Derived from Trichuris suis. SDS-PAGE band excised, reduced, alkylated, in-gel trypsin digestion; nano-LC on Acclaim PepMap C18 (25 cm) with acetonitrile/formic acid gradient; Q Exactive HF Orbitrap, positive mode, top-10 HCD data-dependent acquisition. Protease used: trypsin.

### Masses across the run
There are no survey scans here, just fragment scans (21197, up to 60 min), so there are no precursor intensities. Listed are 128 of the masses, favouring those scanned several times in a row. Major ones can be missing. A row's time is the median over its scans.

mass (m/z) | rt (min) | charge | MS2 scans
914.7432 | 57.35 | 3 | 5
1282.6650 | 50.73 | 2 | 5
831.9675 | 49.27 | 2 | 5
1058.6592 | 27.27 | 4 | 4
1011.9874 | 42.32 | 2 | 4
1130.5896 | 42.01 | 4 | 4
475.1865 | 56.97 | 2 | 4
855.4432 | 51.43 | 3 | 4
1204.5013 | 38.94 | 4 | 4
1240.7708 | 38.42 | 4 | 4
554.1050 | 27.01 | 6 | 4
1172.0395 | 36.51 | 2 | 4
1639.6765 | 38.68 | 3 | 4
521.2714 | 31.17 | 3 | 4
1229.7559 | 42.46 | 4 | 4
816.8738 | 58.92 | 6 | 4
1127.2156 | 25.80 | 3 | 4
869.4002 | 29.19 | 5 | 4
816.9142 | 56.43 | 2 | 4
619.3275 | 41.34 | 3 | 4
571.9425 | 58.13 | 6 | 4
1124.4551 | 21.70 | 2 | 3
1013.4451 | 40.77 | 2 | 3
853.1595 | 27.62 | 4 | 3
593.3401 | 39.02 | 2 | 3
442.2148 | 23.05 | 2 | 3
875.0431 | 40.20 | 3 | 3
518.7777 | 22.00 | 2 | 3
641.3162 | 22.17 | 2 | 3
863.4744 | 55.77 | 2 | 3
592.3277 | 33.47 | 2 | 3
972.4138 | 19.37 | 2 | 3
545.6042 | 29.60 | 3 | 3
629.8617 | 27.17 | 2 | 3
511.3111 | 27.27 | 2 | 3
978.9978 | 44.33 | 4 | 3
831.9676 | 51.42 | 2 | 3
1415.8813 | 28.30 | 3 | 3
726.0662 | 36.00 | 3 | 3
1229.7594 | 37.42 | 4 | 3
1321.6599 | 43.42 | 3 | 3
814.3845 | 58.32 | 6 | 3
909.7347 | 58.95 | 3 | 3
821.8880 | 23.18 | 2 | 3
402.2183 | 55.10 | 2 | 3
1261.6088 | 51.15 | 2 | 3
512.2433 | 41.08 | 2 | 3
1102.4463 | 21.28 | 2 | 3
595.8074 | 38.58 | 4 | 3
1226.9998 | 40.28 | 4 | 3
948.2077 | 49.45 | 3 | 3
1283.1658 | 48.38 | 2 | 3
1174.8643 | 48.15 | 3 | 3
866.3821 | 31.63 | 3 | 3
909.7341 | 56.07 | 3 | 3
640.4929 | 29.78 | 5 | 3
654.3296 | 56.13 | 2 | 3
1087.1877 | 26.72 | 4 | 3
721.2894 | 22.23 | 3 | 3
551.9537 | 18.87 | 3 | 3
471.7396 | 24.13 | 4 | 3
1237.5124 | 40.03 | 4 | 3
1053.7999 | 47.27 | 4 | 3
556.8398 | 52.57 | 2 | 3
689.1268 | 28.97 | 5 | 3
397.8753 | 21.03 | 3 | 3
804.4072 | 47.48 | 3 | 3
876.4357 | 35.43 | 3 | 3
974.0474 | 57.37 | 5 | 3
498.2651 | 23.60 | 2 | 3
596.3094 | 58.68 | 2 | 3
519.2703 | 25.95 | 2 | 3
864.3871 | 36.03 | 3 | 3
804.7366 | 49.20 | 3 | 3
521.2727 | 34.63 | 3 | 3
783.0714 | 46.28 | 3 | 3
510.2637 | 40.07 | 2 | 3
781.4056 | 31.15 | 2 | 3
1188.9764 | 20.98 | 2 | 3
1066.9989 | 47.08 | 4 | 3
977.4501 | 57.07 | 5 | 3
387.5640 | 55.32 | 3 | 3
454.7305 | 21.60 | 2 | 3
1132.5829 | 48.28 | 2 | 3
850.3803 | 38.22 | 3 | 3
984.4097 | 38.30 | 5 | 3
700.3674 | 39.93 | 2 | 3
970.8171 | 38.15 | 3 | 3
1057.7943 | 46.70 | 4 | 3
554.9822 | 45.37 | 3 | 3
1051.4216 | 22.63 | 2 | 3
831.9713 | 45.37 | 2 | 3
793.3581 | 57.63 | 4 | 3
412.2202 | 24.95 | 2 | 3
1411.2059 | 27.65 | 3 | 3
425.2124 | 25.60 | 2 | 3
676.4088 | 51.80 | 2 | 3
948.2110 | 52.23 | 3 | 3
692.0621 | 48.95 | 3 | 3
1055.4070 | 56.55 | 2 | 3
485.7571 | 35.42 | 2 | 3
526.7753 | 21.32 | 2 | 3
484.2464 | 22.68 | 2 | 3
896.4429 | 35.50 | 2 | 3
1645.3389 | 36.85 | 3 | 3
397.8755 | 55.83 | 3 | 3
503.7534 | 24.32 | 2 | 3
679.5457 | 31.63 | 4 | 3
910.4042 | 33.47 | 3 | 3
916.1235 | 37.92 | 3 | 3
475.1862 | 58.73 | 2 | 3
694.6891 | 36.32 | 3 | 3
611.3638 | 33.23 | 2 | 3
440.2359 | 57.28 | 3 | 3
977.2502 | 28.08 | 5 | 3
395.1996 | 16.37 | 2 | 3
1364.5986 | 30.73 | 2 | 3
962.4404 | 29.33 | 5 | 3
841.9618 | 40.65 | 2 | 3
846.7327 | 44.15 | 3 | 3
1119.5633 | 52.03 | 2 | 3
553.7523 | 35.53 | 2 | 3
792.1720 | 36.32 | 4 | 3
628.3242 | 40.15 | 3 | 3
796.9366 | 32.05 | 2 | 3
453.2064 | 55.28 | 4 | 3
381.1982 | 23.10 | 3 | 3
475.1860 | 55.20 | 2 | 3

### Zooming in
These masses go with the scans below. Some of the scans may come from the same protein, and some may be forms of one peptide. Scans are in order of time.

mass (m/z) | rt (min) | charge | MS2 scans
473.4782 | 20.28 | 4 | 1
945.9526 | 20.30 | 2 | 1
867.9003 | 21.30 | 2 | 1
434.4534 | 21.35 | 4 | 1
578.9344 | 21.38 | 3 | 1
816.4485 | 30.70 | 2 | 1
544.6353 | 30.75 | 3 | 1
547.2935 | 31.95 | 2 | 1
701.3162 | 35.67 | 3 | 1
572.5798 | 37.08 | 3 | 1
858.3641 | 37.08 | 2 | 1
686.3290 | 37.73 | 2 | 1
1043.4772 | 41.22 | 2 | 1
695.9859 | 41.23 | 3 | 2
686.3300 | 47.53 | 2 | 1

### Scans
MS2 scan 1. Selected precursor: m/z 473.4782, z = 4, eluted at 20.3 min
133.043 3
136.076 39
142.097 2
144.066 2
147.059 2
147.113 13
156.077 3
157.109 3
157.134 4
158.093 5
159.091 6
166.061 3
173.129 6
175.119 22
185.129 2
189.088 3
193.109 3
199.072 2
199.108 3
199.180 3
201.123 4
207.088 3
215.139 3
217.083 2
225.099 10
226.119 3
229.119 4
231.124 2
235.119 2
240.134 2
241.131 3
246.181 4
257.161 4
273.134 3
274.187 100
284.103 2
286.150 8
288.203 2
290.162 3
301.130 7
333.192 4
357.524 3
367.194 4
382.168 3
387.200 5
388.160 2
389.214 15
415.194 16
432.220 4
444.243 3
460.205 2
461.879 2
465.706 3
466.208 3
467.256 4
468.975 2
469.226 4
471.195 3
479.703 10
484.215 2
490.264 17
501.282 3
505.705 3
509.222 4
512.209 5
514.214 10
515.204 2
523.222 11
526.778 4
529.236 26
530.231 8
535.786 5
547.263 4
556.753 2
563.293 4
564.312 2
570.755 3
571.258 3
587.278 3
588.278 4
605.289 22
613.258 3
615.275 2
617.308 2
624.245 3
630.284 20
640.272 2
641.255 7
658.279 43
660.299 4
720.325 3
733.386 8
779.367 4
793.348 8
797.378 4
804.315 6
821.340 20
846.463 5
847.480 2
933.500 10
Annotation: Imm-Y = 136.076 | y1-H2O = 157.109 | y1-NH3 = 158.093 | int SL-CO = 173.129 | y1 = 175.119 | int DT-CO = 189.088 | int DT-H2O = 199.072 | int SL = 201.123 | int HS-H2O = 207.088 | int DT = 217.083 | int HS = 225.099 | y2-NH3 = 257.161 | int YH-CO = 273.134 | y2 = 274.187 | b2 = 286.150 | int YH = 301.130 | y9³⁺ = 357.524 | y6²⁺ = 367.194 | a3 = 387.200 | int YHS = 388.160 | y3 = 389.214 | b3 = 415.194 | int SLKD = 444.243 | int KDTD = 460.205 | y8²⁺ = 467.256 | parent-H2O⁴⁺ = 468.975 | parent-NH3⁴⁺ = 469.226 | b7-NH3²⁺ = 471.195 | b7²⁺ = 479.703 | y4 = 490.264 | b4-NH3 = 512.209 | b8-H2O²⁺ = 514.214 | b8²⁺ = 523.222 | y9-H2O²⁺ = 526.778 | b4 = 529.236 | y9²⁺ = 535.786 | b9-H2O²⁺ = 570.755 | b9-NH3²⁺ = 571.258 | y5-H2O = 587.278 | y5 = 605.289 | y10²⁺ = 617.308 | a5 = 630.284 | b5-H2O = 640.272 | b5-NH3 = 641.255 | b5 = 658.279 | y6 = 733.386 | a6 = 793.348 | b6-NH3 = 804.315 | b6 = 821.340 | y7 = 846.463 | y8 = 933.500
Best candidate: REENEYHSLKDTDVR 0.99

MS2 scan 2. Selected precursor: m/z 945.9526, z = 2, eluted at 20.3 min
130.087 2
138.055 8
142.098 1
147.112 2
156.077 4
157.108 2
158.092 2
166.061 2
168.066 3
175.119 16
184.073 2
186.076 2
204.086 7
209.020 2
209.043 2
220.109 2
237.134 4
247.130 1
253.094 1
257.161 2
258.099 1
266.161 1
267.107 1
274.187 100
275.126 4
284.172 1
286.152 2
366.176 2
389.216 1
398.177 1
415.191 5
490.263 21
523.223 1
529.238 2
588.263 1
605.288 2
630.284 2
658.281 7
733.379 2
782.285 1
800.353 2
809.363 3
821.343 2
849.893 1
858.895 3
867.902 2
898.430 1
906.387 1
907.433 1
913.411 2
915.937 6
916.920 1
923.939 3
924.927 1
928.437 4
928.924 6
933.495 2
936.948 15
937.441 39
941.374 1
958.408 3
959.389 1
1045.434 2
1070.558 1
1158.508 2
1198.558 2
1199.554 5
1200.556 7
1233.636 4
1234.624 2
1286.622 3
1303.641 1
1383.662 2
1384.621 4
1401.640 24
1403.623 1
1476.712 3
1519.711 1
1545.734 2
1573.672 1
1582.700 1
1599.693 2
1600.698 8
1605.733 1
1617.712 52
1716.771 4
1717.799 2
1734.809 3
The same neutral mass as scan 1, at another charge and at about the same time. Recurring here: scan 1's b8²⁺, y1, y2, y3, y4, y5, y6 and y8.
Annotation: y1-H2O = 157.108 | y1-NH3 = 158.092 | y1 = 175.119 | y2-NH3 = 257.161 | y2 = 274.187 | b2 = 286.152 | y3 = 389.216 | b3 = 415.191 | y4 = 490.263 | b8²⁺ = 523.223 | b4 = 529.238 | y5-NH3 = 588.263 | y5 = 605.288 | a5 = 630.284 | b5 = 658.281 | y6 = 733.379 | b13-H2O²⁺ = 800.353 | b13²⁺ = 809.363 | b6 = 821.343 | b14-H2O²⁺ = 849.893 | b14²⁺ = 858.895 | y14²⁺ = 867.902 | y8 = 933.495 | parent-H2O²⁺ = 936.948 | parent-NH3²⁺ = 937.441 | b7-NH3 = 941.374 | b7 = 958.408 | b8 = 1045.434 | y9 = 1070.558 | b9 = 1158.508 | y10 = 1233.636 | b10 = 1286.622 | b11-NH3 = 1384.621 | b11 = 1401.640 | y12 = 1476.712 | b13-H2O = 1599.693 | b13-NH3 = 1600.698 | y13 = 1605.733 | b13 = 1617.712 | b14 = 1716.771 | y14 = 1734.809
Best candidate: REENEYHSLKDTDVR 0.99

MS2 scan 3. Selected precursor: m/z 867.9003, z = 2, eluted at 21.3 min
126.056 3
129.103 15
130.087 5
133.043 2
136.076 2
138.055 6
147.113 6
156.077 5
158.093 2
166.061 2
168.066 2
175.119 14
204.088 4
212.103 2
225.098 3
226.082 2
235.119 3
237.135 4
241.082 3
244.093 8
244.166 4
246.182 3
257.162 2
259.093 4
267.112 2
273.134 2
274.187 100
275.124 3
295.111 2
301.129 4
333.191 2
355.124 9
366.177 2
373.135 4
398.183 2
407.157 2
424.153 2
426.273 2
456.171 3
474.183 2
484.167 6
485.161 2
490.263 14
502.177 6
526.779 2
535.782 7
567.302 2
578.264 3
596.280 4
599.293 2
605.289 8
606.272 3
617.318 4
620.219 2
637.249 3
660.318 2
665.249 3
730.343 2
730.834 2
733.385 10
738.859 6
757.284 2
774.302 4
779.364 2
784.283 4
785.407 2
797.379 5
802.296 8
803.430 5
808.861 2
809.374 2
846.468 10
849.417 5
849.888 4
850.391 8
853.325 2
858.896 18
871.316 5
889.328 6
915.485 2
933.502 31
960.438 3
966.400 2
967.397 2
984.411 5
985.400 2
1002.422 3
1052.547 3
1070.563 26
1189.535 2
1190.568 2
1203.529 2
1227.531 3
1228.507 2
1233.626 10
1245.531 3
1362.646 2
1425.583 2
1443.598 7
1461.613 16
Against scan 1, this peptide measures about 156.10 Da lighter. Shared peaks include scan 1's y2, y4, y5, y6, y7, y8, y9²⁺ and y10²⁺. Moved by the same mass: scan 1's b3 to 259.093 (b2 here), b4 to 373.135 (b3 here), b5 to 502.177 (b4 here), b6 to 665.249 (b5 here).
Annotation: Imm-Y = 136.076 | y1-NH3 = 158.093 | y1 = 175.119 | int HS = 225.098 | int EN-H2O = 226.082 | b2-H2O = 241.082 | int EN = 244.093 | y2-NH3 = 257.162 | b2 = 259.093 | int YH-CO = 273.134 | y2 = 274.187 | int YH = 301.129 | b3-H2O = 355.124 | b3 = 373.135 | int NEY = 407.157 | a4 = 474.183 | b4-H2O = 484.167 | y4 = 490.263 | b4 = 502.177 | y9-H2O²⁺ = 526.779 | y9²⁺ = 535.782 | y5 = 605.289 | y10²⁺ = 617.318 | a5 = 637.249 | b5 = 665.249 | y12-NH3²⁺ = 730.343 | y6 = 733.385 | y12²⁺ = 738.859 | a6 = 774.302 | b6-H2O = 784.283 | b6 = 802.296 | y7 = 846.468 | parent-H2O²⁺ = 858.896 | b7-H2O = 871.316 | b7 = 889.328 | y8-H2O = 915.485 | y8 = 933.502 | b8-H2O = 984.411 | b8-NH3 = 985.400 | b8 = 1002.422 | y9-H2O = 1052.547 | y9 = 1070.563 | b10-H2O = 1227.531 | b10-NH3 = 1228.507 | y10 = 1233.626 | b10 = 1245.531 | b12-H2O = 1443.598 | b12 = 1461.613
Best candidate: EENEYHSLKDTDVR 0.99

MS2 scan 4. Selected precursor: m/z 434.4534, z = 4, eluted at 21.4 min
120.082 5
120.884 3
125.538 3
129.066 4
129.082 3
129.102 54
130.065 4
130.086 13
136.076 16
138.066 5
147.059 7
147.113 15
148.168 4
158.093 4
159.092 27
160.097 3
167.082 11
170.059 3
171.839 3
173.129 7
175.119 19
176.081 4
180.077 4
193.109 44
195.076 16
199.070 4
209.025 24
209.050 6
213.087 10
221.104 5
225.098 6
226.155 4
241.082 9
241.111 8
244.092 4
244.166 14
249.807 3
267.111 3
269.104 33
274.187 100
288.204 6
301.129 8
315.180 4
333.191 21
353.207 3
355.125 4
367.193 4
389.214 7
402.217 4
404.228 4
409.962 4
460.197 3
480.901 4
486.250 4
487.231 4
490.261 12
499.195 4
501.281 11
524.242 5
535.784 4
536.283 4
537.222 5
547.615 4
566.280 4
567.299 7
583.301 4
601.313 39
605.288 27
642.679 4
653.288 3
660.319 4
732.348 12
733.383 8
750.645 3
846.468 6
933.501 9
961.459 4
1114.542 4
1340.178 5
Same neutral mass as scan 3, at another charge and at about the same time. Recurring here: that scan's y1, y2, y4, y5, y6, y7, y8 and y9²⁺.
Annotation: y2-NH3²⁺ = 129.082 | Imm-Y = 136.076 | y1-NH3 = 158.093 | y1 = 175.119 | b2-H2O = 241.082 | y2 = 274.187 | b3-H2O = 355.125 | y6²⁺ = 367.193 | y3 = 389.214 | y4 = 490.261 | y9²⁺ = 535.784 | y9²⁺ M+1 = 536.283 | y5 = 605.288 | y6 = 733.383 | y7 = 846.468 | y8 = 933.501
Best candidate: EENEYHSLKDTDVR 0.99

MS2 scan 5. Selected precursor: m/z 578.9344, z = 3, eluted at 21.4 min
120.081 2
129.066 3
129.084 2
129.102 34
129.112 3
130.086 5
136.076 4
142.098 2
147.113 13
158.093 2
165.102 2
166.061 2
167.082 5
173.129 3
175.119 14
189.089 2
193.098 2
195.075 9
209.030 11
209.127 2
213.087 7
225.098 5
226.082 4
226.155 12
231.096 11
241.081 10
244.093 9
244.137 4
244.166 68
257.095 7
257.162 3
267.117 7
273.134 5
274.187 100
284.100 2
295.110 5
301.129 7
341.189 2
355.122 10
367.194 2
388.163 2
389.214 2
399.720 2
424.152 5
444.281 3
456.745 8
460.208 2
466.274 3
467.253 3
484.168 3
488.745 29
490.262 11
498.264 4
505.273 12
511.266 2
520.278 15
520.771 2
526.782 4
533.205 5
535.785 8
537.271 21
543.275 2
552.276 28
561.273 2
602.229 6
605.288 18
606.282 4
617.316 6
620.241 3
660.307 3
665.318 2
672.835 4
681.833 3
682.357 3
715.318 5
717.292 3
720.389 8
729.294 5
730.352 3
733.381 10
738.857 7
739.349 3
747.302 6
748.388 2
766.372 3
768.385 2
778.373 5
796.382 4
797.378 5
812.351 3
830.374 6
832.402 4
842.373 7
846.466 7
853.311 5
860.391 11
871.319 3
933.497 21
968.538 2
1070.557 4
The same neutral mass as scan 4, in a different charge state and at about the same time. Recurring here: scan 4's y3, y4, y5, y6, y6²⁺, y7, y8 and y9²⁺.
Annotation: y2-NH3²⁺ = 129.084 | Imm-R = 129.112 | Imm-Y = 136.076 | y1-NH3 = 158.093 | y1 = 175.119 | a2 = 231.096 | b2-H2O = 241.081 | y2-NH3 = 257.162 | y2 = 274.187 | b3-H2O = 355.122 | y6²⁺ = 367.194 | int YHS = 388.163 | y3 = 389.214 | int HSLK = 466.274 | y8²⁺ = 467.253 | b4-H2O = 484.168 | y4 = 490.262 | y9-H2O²⁺ = 526.782 | y9²⁺ = 535.785 | y5 = 605.288 | y10²⁺ = 617.316 | y11-H2O²⁺ = 672.835 | y11²⁺ = 681.833 | y6 = 733.381 | y12²⁺ = 738.857 | y7 = 846.466 | b7-H2O = 871.319 | y8 = 933.497 | y9 = 1070.557
Best candidate: EENEYHSLKDTDVR 0.99

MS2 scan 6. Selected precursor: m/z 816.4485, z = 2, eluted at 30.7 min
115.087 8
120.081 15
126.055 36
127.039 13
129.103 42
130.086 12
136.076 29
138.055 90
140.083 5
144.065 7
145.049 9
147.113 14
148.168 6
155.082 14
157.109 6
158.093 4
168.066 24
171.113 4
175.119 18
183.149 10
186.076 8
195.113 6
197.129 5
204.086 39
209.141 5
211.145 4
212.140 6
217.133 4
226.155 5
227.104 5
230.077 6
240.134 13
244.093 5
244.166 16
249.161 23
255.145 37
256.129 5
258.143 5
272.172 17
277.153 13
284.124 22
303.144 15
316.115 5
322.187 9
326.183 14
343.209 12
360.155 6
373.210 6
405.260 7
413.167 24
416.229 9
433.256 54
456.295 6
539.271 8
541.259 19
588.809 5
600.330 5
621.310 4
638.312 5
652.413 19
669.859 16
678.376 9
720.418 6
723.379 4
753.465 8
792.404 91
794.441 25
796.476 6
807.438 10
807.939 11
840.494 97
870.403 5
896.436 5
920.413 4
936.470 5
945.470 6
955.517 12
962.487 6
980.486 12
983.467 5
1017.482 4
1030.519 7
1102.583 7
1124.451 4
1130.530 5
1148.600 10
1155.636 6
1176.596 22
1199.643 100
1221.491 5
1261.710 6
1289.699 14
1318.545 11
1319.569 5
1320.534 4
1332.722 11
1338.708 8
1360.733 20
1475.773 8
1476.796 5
Annotation: Imm-F = 120.081 | Imm-Y = 136.076 | y1-H2O = 157.109 | y1-NH3 = 158.093 | y1 = 175.119 | int PV = 197.129 | a2 = 249.161 | y2-NH3 = 255.145 | y2 = 272.172 | b2 = 277.153 | y3-NH3 = 326.183 | y3 = 343.209 | int PFD = 360.155 | a3 = 405.260 | b3-NH3 = 416.229 | b3 = 433.256 | y4 = 456.295 | b9²⁺ = 539.271 | b10²⁺ = 588.809 | y11²⁺ = 600.330 | y6 = 652.413 | y12-NH3²⁺ = 669.859 | y12²⁺ = 678.376 | y7 = 753.465 | b6 = 792.404 | parent-H2O²⁺ = 807.438 | parent-NH3²⁺ = 807.939 | y8 = 840.494 | y9 = 955.517 | b8-H2O = 962.487 | b8 = 980.486 | y10 = 1102.583 | b10 = 1176.596 | y11 = 1199.643 | b11 = 1289.699 | y12-NH3 = 1338.708 | b12 = 1360.733
Best candidate: LYRPFDSTPVIAPR 0.99

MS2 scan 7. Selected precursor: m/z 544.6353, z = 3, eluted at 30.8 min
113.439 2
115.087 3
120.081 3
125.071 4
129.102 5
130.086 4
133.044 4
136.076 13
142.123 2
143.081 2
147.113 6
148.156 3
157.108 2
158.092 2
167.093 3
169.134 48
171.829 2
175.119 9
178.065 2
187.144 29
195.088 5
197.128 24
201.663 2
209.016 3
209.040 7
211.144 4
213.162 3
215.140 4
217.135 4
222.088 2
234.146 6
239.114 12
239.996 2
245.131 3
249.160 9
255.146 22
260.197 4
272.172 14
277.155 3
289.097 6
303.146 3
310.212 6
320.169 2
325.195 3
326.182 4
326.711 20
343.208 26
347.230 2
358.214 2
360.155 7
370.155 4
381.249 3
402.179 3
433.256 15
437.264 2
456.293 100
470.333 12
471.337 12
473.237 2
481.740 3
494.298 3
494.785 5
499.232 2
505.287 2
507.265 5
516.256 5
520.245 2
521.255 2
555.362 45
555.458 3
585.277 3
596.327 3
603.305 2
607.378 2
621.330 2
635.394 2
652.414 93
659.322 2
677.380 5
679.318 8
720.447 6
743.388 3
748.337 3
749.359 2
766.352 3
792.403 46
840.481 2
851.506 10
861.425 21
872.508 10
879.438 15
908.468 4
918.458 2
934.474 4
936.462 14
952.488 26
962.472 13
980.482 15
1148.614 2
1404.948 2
The same neutral mass as scan 6, at another charge and at about the same time. Recurring here: that scan's b3, b6, b8, y1, y2, y3, y4 and y6.
Annotation: Imm-F = 120.081 | Imm-Y = 136.076 | y1-H2O = 157.108 | y1-NH3 = 158.092 | int PV-CO = 169.134 | y1 = 175.119 | int PV = 197.128 | int VI = 213.162 | b3²⁺ = 217.135 | a2 = 249.160 | y2-NH3 = 255.146 | y2 = 272.172 | b2 = 277.155 | int PVI = 310.212 | int YR = 320.169 | y3-H2O = 325.195 | y3-NH3 = 326.182 | y6²⁺ = 326.711 | y3 = 343.208 | int PFD = 360.155 | int PVIA = 381.249 | b3 = 433.256 | y4 = 456.293 | b8-H2O²⁺ = 481.740 | int RPFD = 516.256 | y5 = 555.362 | y6-NH3 = 635.394 | y6 = 652.414 | b5 = 677.380 | b6 = 792.403 | b7-H2O = 861.425 | b7 = 879.438 | a8 = 952.488 | b8-H2O = 962.472 | b8 = 980.482
Best candidate: LYRPFDSTPVIAPR 0.99
Apparently also in the isolation window: THMLLFISK, charge 2, m/z 545.31; its peaks: y1 = 147.113 | y2 = 234.146 | b2 = 239.114 | y3 = 347.230 | b3 = 370.155 | y4 = 494.298 | y5 = 607.378 | b6 = 743.388 | y7 = 851.506

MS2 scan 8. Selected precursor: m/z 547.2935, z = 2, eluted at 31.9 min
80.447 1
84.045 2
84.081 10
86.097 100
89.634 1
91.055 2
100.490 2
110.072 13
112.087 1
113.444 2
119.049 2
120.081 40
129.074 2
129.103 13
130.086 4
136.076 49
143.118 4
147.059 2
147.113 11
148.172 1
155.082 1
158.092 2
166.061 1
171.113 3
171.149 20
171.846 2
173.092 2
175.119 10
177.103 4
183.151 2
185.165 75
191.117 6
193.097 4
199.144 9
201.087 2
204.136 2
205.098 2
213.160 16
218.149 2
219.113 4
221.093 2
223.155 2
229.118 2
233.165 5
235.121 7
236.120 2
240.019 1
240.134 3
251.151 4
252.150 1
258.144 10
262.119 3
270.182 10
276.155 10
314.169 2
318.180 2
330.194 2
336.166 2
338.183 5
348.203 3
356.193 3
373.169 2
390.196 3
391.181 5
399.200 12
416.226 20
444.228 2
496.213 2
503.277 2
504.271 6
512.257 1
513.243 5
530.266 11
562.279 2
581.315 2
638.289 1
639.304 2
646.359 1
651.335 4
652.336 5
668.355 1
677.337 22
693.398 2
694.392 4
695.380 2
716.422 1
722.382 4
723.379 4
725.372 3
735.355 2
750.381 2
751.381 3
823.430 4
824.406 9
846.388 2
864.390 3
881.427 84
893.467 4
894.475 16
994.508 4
Annotation: Imm-L/I = 86.097 | Imm-R-NH3 = 112.087 | Imm-F = 120.081 | int IG-CO = 143.118 | int PG = 155.082 | y1-NH3 = 158.092 | int IG = 171.113 | y1 = 175.119 | int GF-CO = 177.103 | a2 = 185.165 | int GF = 205.098 | b2 = 213.160 | int FN = 262.119 | b3 = 270.182 | int IGF = 318.180 | y4-NH3 = 399.200 | y4 = 416.226 | y5-H2O = 512.257 | y5-NH3 = 513.243 | y5 = 530.266 | y6 = 677.337 | y7 = 824.406 | y8 = 881.427 | y9 = 994.508
Best candidate: VIGFFNPGSR 0.99

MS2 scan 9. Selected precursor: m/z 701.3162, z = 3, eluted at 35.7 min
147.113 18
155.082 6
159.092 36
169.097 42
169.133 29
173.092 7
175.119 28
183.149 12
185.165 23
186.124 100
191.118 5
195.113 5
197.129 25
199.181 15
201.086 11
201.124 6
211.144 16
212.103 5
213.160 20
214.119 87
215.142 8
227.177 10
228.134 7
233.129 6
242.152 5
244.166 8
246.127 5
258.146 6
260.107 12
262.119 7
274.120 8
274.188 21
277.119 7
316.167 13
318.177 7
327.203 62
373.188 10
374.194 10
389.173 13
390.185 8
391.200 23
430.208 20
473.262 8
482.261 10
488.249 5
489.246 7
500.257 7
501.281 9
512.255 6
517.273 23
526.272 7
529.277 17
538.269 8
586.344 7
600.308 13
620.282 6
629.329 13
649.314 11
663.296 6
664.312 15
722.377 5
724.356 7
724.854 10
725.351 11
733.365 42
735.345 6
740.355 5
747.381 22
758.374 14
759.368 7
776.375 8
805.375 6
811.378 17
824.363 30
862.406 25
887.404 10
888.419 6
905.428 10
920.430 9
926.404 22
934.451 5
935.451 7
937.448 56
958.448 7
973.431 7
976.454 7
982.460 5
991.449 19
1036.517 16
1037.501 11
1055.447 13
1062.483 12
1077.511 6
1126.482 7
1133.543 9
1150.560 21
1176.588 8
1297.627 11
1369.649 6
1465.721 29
Annotation: y1 = 175.119 | a2 = 215.142 | y2 = 274.188 | b4-H2O = 482.261 | y4 = 517.273 | y5-CH4SO = 600.308 | b5-H2O = 629.329 | y5 = 664.312 | y6-CH4SO = 747.381 | b6-H2O = 758.374 | y6 = 811.378 | y7-CH4SO = 862.406 | b7 = 905.428 | y7 = 926.404 | b8-H2O = 958.448 | b8 = 976.454 | y8-CH4SO = 991.449 | y8 = 1055.447 | y9-CH4SO = 1062.483 | y9 = 1126.482
Best candidate: ELKEFEEAAEDFM[Oxidation]NEVR 0.99

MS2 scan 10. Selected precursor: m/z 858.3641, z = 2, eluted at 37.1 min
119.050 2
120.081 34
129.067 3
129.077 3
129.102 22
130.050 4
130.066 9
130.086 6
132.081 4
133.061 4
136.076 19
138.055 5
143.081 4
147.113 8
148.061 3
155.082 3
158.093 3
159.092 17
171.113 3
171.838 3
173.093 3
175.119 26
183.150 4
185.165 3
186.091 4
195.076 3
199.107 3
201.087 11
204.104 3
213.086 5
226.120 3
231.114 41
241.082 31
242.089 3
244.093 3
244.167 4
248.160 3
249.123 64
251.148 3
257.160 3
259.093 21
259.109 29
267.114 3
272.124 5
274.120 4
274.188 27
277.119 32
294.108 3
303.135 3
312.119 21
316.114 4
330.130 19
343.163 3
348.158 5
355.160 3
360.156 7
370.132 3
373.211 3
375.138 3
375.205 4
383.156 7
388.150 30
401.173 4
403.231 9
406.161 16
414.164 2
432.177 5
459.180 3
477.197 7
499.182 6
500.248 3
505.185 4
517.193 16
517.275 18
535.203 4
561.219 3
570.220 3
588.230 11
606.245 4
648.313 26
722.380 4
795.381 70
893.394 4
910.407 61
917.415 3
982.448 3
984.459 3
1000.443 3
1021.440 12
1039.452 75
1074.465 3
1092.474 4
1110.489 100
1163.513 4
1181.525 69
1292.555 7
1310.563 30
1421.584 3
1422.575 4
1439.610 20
Against scan 9, this peptide measures about 386.21 Da lighter. Shared peaks include that scan's y1, y2 and y4.
Annotation: Imm-F = 120.081 | int AA = 143.081 | y1-NH3 = 158.093 | int EA-CO = 173.093 | y1 = 175.119 | int EA = 201.087 | int EE-H2O = 241.082 | int NE = 244.093 | a2 = 249.123 | y2-NH3 = 257.160 | int EE = 259.093 | b2-H2O = 259.109 | int EAA = 272.124 | y2 = 274.188 | b2 = 277.119 | int EEA-H2O = 312.119 | int AED = 316.114 | int EEA = 330.130 | int NEV = 343.163 | b3-H2O = 388.150 | y3 = 403.231 | b3 = 406.161 | int FEEA = 477.197 | y4-NH3 = 500.248 | b4-H2O = 517.193 | y4 = 517.275 | b4 = 535.203 | b5-H2O = 588.230 | b5 = 606.245 | y5 = 648.313 | y6 = 795.381 | y7 = 910.407 | y8-H2O = 1021.440 | y8 = 1039.452 | y9-H2O = 1092.474 | y9 = 1110.489 | y10-H2O = 1163.513 | y10 = 1181.525 | y11-H2O = 1292.555 | y11 = 1310.563 | y12-NH3 = 1422.575 | y12 = 1439.610
Best candidate: EFEEAAEDFMNEVR 0.99

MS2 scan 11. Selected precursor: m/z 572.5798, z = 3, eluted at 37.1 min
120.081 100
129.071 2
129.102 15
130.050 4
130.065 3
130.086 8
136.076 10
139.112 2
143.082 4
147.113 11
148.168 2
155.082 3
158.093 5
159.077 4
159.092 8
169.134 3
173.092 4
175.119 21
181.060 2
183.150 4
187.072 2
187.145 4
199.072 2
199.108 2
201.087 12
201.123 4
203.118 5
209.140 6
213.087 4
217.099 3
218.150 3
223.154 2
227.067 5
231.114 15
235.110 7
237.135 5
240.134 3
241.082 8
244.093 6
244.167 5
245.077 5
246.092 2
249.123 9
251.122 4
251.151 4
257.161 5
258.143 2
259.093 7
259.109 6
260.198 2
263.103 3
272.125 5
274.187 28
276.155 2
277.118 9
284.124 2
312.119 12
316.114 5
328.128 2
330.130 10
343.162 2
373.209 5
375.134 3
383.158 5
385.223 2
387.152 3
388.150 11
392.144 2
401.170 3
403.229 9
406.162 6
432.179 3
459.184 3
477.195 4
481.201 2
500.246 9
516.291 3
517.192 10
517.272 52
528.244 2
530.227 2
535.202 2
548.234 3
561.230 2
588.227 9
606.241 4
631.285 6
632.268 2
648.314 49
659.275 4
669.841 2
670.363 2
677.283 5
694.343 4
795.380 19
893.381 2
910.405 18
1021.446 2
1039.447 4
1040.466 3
The same neutral mass as scan 10, in a different charge state and at about the same time. Recurring here: that scan's y1, y2, y3, y4, y5, y6, y7 and y8.
Annotation: Imm-F = 120.081 | int AA = 143.082 | y1-NH3 = 158.093 | int EA-CO = 173.092 | y1 = 175.119 | int EA = 201.087 | int ED-H2O = 227.067 | int DF-CO = 235.110 | int EE-H2O = 241.082 | int NE = 244.093 | int ED = 245.077 | int MN = 246.092 | a2 = 249.123 | y2-NH3 = 257.161 | int EE = 259.093 | b2-H2O = 259.109 | int DF = 263.103 | int EAA = 272.125 | y2 = 274.187 | b2 = 277.118 | int EEA-H2O = 312.119 | int AED = 316.114 | int EEA = 330.130 | int NEV = 343.162 | int MNE = 375.134 | y3-H2O = 385.223 | int AAED = 387.152 | b3-H2O = 388.150 | int EDF = 392.144 | int EEAA = 401.170 | y3 = 403.229 | b3 = 406.162 | int FEEA = 477.195 | y4-NH3 = 500.246 | b4-H2O = 517.192 | y4 = 517.272 | b4 = 535.202 | b5-H2O = 588.227 | b5 = 606.241 | y5-NH3 = 631.285 | y5 = 648.314 | b6-H2O = 659.275 | b6 = 677.283 | y6 = 795.380 | y7-NH3 = 893.381 | y7 = 910.405 | y8-H2O = 1021.446 | y8 = 1039.447
Best candidate: EFEEAAEDFMNEVR 0.99

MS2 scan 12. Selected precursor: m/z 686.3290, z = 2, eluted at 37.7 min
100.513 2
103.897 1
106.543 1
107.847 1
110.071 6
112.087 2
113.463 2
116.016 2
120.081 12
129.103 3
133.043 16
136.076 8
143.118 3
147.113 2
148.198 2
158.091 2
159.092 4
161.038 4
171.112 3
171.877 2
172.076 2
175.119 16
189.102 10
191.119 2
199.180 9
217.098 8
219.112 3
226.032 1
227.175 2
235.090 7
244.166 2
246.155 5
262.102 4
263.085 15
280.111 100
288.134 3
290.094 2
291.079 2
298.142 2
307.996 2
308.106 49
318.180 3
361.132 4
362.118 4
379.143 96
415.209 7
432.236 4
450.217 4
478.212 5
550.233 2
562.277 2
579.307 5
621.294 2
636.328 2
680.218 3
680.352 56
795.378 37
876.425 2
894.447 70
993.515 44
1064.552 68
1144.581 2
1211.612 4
Annotation: Imm-R-NH3 = 112.087 | Imm-F = 120.081 | a1 = 133.043 | int AV-CO = 143.118 | y1-NH3 = 158.091 | Imm-W = 159.092 | int AV = 171.112 | y1 = 175.119 | int FA-CO = 191.119 | int FA = 219.112 | y2 = 246.155 | a2 = 280.111 | b2-H2O = 290.094 | b2 = 308.106 | int FAV = 318.180 | b3-H2O = 361.132 | b3 = 379.143 | y3-NH3 = 415.209 | y3 = 432.236 | a4 = 450.217 | b4 = 478.212 | int DTFW = 550.233 | y4-NH3 = 562.277 | y4 = 579.307 | y5 = 680.352 | y6 = 795.378 | y7 = 894.447 | y8 = 993.515 | y9 = 1064.552 | y10 = 1211.612
Best candidate: C[Carbamidomethyl]FAVVDTFWAR 0.99

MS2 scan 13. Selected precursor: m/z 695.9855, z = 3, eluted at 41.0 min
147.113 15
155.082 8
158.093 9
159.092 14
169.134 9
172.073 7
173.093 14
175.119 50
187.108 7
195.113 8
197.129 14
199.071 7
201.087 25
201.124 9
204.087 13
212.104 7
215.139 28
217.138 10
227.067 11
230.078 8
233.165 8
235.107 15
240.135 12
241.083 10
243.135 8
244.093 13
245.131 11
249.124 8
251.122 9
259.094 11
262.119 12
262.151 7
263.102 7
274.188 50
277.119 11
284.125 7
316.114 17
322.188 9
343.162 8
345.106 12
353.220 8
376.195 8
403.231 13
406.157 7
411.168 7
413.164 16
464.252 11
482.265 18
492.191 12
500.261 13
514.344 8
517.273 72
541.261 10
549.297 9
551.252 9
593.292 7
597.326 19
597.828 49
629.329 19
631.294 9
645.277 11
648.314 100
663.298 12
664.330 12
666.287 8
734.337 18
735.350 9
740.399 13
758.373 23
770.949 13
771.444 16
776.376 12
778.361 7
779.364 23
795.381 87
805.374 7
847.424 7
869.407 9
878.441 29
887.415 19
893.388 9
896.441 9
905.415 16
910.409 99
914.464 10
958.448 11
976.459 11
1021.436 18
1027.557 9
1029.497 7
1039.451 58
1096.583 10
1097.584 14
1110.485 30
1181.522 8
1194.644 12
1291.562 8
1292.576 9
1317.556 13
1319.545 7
Compared with scan 9, this peptide measures about 15.99 Da lighter. Shared peaks include that scan's b7, b8, y1, y2 and y4. Shifted by that mass: scan 9's y5 to 648.314, y6 to 795.381, y7 to 910.409, y8 to 1039.451, y9 to 1110.485.
Annotation: y1-NH3 = 158.093 | int EA-CO = 173.093 | y1 = 175.119 | int EA = 201.087 | a2 = 215.139 | int DF-CO = 235.107 | int EE-H2O = 241.083 | b2 = 243.135 | int NE = 244.093 | int EF-CO = 249.124 | int EE = 259.094 | int DF = 263.102 | y2 = 274.188 | int EF = 277.119 | int AED = 316.114 | int NEV = 343.162 | b3-H2O = 353.220 | y3 = 403.231 | b4-H2O = 482.265 | y4 = 517.273 | b5-H2O = 629.329 | y5-NH3 = 631.294 | y5 = 648.314 | b6-H2O = 758.373 | b6 = 776.376 | y6-NH3 = 778.361 | y6 = 795.381 | b7-H2O = 887.415 | y7-NH3 = 893.388 | b7 = 905.415 | y7 = 910.409 | b8-H2O = 958.448 | b8 = 976.459 | y8-H2O = 1021.436 | b9-H2O = 1029.497 | y8 = 1039.451 | y9 = 1110.485 | y10 = 1181.522 | b11 = 1291.562 | y11-H2O = 1292.576
Best candidate: ELKEFEEAAEDFMNEVR 0.99

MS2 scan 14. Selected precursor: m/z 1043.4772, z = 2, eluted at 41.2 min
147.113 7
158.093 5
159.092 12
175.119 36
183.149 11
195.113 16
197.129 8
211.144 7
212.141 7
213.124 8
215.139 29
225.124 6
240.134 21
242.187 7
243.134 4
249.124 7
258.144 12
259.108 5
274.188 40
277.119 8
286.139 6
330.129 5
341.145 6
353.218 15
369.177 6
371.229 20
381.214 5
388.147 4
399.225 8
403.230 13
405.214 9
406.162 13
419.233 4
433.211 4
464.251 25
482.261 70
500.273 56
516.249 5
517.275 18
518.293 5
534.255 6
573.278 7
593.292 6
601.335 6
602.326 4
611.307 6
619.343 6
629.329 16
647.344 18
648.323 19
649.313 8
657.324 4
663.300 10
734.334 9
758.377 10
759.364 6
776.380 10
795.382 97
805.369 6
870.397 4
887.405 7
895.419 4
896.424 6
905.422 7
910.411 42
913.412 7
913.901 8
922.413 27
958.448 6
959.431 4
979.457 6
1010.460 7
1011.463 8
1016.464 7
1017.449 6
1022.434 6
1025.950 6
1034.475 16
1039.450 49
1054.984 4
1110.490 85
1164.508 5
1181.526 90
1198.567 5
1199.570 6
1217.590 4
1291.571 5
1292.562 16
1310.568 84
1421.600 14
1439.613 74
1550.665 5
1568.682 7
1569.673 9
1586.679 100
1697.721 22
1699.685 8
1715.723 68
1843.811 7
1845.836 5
The same neutral mass as scan 13, in a different charge state and at about the same time. Shared peaks include scan 13's y2, y3, y4, y6, y7, y8, y9 and y10.
Annotation: y1-NH3 = 158.093 | y1 = 175.119 | a2 = 215.139 | b2-H2O = 225.124 | int KE-H2O = 240.134 | int LK = 242.187 | b2 = 243.134 | int EF-CO = 249.124 | int KE = 258.144 | int EF-H2O = 259.108 | y2 = 274.188 | int EF = 277.119 | int EEA = 330.129 | b3-H2O = 353.218 | b3 = 371.229 | y3 = 403.230 | int KEF = 405.214 | int EFE = 406.162 | b4-H2O = 482.261 | b4 = 500.273 | y4 = 517.275 | int KEFE = 534.255 | a5 = 619.343 | b5-H2O = 629.329 | b5 = 647.344 | b6-H2O = 758.377 | b6 = 776.380 | y6 = 795.382 | b7 = 905.422 | y7 = 910.411 | y15-H2O²⁺ = 913.412 | y15-NH3²⁺ = 913.901 | y15²⁺ = 922.413 | b8-H2O = 958.448 | b8-NH3 = 959.431 | y8-NH3 = 1022.434 | parent-H2O²⁺ = 1034.475 | y8 = 1039.450 | y9 = 1110.490 | y10-NH3 = 1164.508 | y10 = 1181.526 | b11 = 1291.571 | y11-H2O = 1292.562 | y11 = 1310.568 | b12-NH3 = 1421.600 | y12 = 1439.613 | y13-H2O = 1568.682 | b13 = 1569.673 | y13 = 1586.679 | y14-H2O = 1697.721 | y14 = 1715.723 | y15 = 1843.811
Best candidate: ELKEFEEAAEDFMNEVR 0.99

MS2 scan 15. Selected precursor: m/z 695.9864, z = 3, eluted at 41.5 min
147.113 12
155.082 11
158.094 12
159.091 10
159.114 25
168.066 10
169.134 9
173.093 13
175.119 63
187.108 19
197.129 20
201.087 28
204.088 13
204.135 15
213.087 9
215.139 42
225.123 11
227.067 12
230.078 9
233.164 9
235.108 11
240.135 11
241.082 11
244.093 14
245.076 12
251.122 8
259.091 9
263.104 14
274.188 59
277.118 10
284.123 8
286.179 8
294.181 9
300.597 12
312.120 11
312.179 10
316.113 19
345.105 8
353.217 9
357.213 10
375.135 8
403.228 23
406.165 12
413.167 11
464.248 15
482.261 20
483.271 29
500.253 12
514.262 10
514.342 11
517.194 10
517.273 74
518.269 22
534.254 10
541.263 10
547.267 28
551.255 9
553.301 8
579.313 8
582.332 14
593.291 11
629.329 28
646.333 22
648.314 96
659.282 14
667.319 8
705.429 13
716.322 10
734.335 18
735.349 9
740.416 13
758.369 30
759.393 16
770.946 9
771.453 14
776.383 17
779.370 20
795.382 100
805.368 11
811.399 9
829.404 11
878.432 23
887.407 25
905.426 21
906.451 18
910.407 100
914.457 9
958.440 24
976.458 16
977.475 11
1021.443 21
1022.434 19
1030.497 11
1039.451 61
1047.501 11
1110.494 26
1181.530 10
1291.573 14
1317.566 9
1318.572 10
The same neutral mass as scan 14, at another charge and at about the same time. Shared peaks include that scan's y2, y3, y4, y6, y7, y8, y9 and y10.
Annotation: y1-NH3 = 158.094 | int EA-CO = 173.093 | y1 = 175.119 | int EA = 201.087 | a2 = 215.139 | b2-H2O = 225.123 | int ED-H2O = 227.067 | int DF-CO = 235.108 | int EE-H2O = 241.082 | int NE = 244.093 | int ED = 245.076 | int EE = 259.091 | int DF = 263.104 | y2 = 274.188 | int EF = 277.118 | int AED = 316.113 | b3-H2O = 353.217 | int MNE = 375.135 | y3 = 403.228 | b4-H2O = 482.261 | y4 = 517.273 | int KEFE = 534.254 | b5-H2O = 629.329 | y5 = 648.314 | b6-H2O = 758.369 | b6 = 776.383 | y6 = 795.382 | b7-H2O = 887.407 | b7 = 905.426 | y7 = 910.407 | b8 = 976.458 | y8-H2O = 1021.443 | y8-NH3 = 1022.434 | y8 = 1039.451 | b9 = 1047.501 | y9 = 1110.494 | y10 = 1181.530 | b11 = 1291.573
Best candidate: ELKEFEEAAEDFMNEVR 0.99

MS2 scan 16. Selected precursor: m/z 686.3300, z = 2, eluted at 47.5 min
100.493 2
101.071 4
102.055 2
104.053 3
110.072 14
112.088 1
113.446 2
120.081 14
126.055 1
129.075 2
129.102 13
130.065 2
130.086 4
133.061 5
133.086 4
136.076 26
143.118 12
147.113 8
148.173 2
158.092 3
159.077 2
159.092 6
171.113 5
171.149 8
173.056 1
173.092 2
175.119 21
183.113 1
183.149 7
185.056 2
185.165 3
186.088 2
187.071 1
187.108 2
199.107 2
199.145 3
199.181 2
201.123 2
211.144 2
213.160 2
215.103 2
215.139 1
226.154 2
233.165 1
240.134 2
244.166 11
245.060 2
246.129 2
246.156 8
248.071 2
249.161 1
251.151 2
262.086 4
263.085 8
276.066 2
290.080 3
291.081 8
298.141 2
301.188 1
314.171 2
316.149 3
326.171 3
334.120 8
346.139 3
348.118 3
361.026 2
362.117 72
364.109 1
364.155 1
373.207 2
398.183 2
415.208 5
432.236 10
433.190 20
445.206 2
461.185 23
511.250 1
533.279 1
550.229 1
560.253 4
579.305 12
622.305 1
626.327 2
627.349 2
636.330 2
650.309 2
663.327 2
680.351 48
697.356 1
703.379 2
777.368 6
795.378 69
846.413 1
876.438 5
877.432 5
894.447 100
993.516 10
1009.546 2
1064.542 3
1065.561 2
The same precursor as scan 12, but 10 min later. Shared peaks include scan 12's y2, y3, y4, y5, y6, y7, y8 and y9.
Annotation: Imm-R-NH3 = 112.088 | Imm-F = 120.081 | int AV-CO = 143.118 | y1-NH3 = 158.092 | Imm-W = 159.092 | int AV = 171.113 | int VV-CO = 171.149 | y1 = 175.119 | int VD-CO = 187.108 | int VV = 199.145 | int VD = 215.103 | y2 = 246.156 | int VDT-H2O = 298.141 | int VVD = 314.171 | int VDT = 316.149 | y3-NH3 = 415.208 | y3 = 432.236 | int DTFW = 550.229 | y4 = 579.305 | y5-NH3 = 663.327 | y5 = 680.351 | y6-H2O = 777.368 | y6 = 795.378 | y7-H2O = 876.438 | y7 = 894.447 | y8 = 993.516 | y9 = 1064.542
Best candidate: C[Carbamidomethyl]FAVVDTFWAR 0.99

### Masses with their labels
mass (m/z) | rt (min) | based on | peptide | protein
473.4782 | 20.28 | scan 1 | REENEYHSLKDTDVR | Calsequestrin (A0A085NKA1)
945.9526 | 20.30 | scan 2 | REENEYHSLKDTDVR | Calsequestrin (A0A085NKA1)
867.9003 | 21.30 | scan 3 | EENEYHSLKDTDVR | Calsequestrin (A0A085NKA1)
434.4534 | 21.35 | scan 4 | EENEYHSLKDTDVR | Calsequestrin (A0A085NKA1)
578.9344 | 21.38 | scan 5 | EENEYHSLKDTDVR | Calsequestrin (A0A085NKA1)
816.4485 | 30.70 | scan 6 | LYRPFDSTPVIAPR | Calsequestrin (A0A085NKA1)
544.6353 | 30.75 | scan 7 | LYRPFDSTPVIAPR | Calsequestrin (A0A085NKA1)
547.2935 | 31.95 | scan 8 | VIGFFNPGSR | Calsequestrin (A0A085NKA1)
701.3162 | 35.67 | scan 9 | ELKEFEEAAEDFM[Oxidation]NEVR | Calsequestrin (A0A085NKA1)
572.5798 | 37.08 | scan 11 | EFEEAAEDFMNEVR | Calsequestrin (A0A085NKA1)
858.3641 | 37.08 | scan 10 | EFEEAAEDFMNEVR | Calsequestrin (A0A085NKA1)
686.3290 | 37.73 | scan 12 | C[Carbamidomethyl]FAVVDTFWAR | Calsequestrin (A0A085NKA1)
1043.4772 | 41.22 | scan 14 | ELKEFEEAAEDFMNEVR | Calsequestrin (A0A085NKA1)
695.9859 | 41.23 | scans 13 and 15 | ELKEFEEAAEDFMNEVR | Calsequestrin (A0A085NKA1)
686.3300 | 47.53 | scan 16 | C[Carbamidomethyl]FAVVDTFWAR | Calsequestrin (A0A085NKA1)

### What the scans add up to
- Scans 1, 2, 3, 4, 5, 6, 7, 8, 9, 10, 11, 12, 13, 14, 15 and 16: 7 peptides of Calsequestrin (M514_06089, A0A085NKA1). These scans cover residues 158-210 and 222-235 of its 409 residues.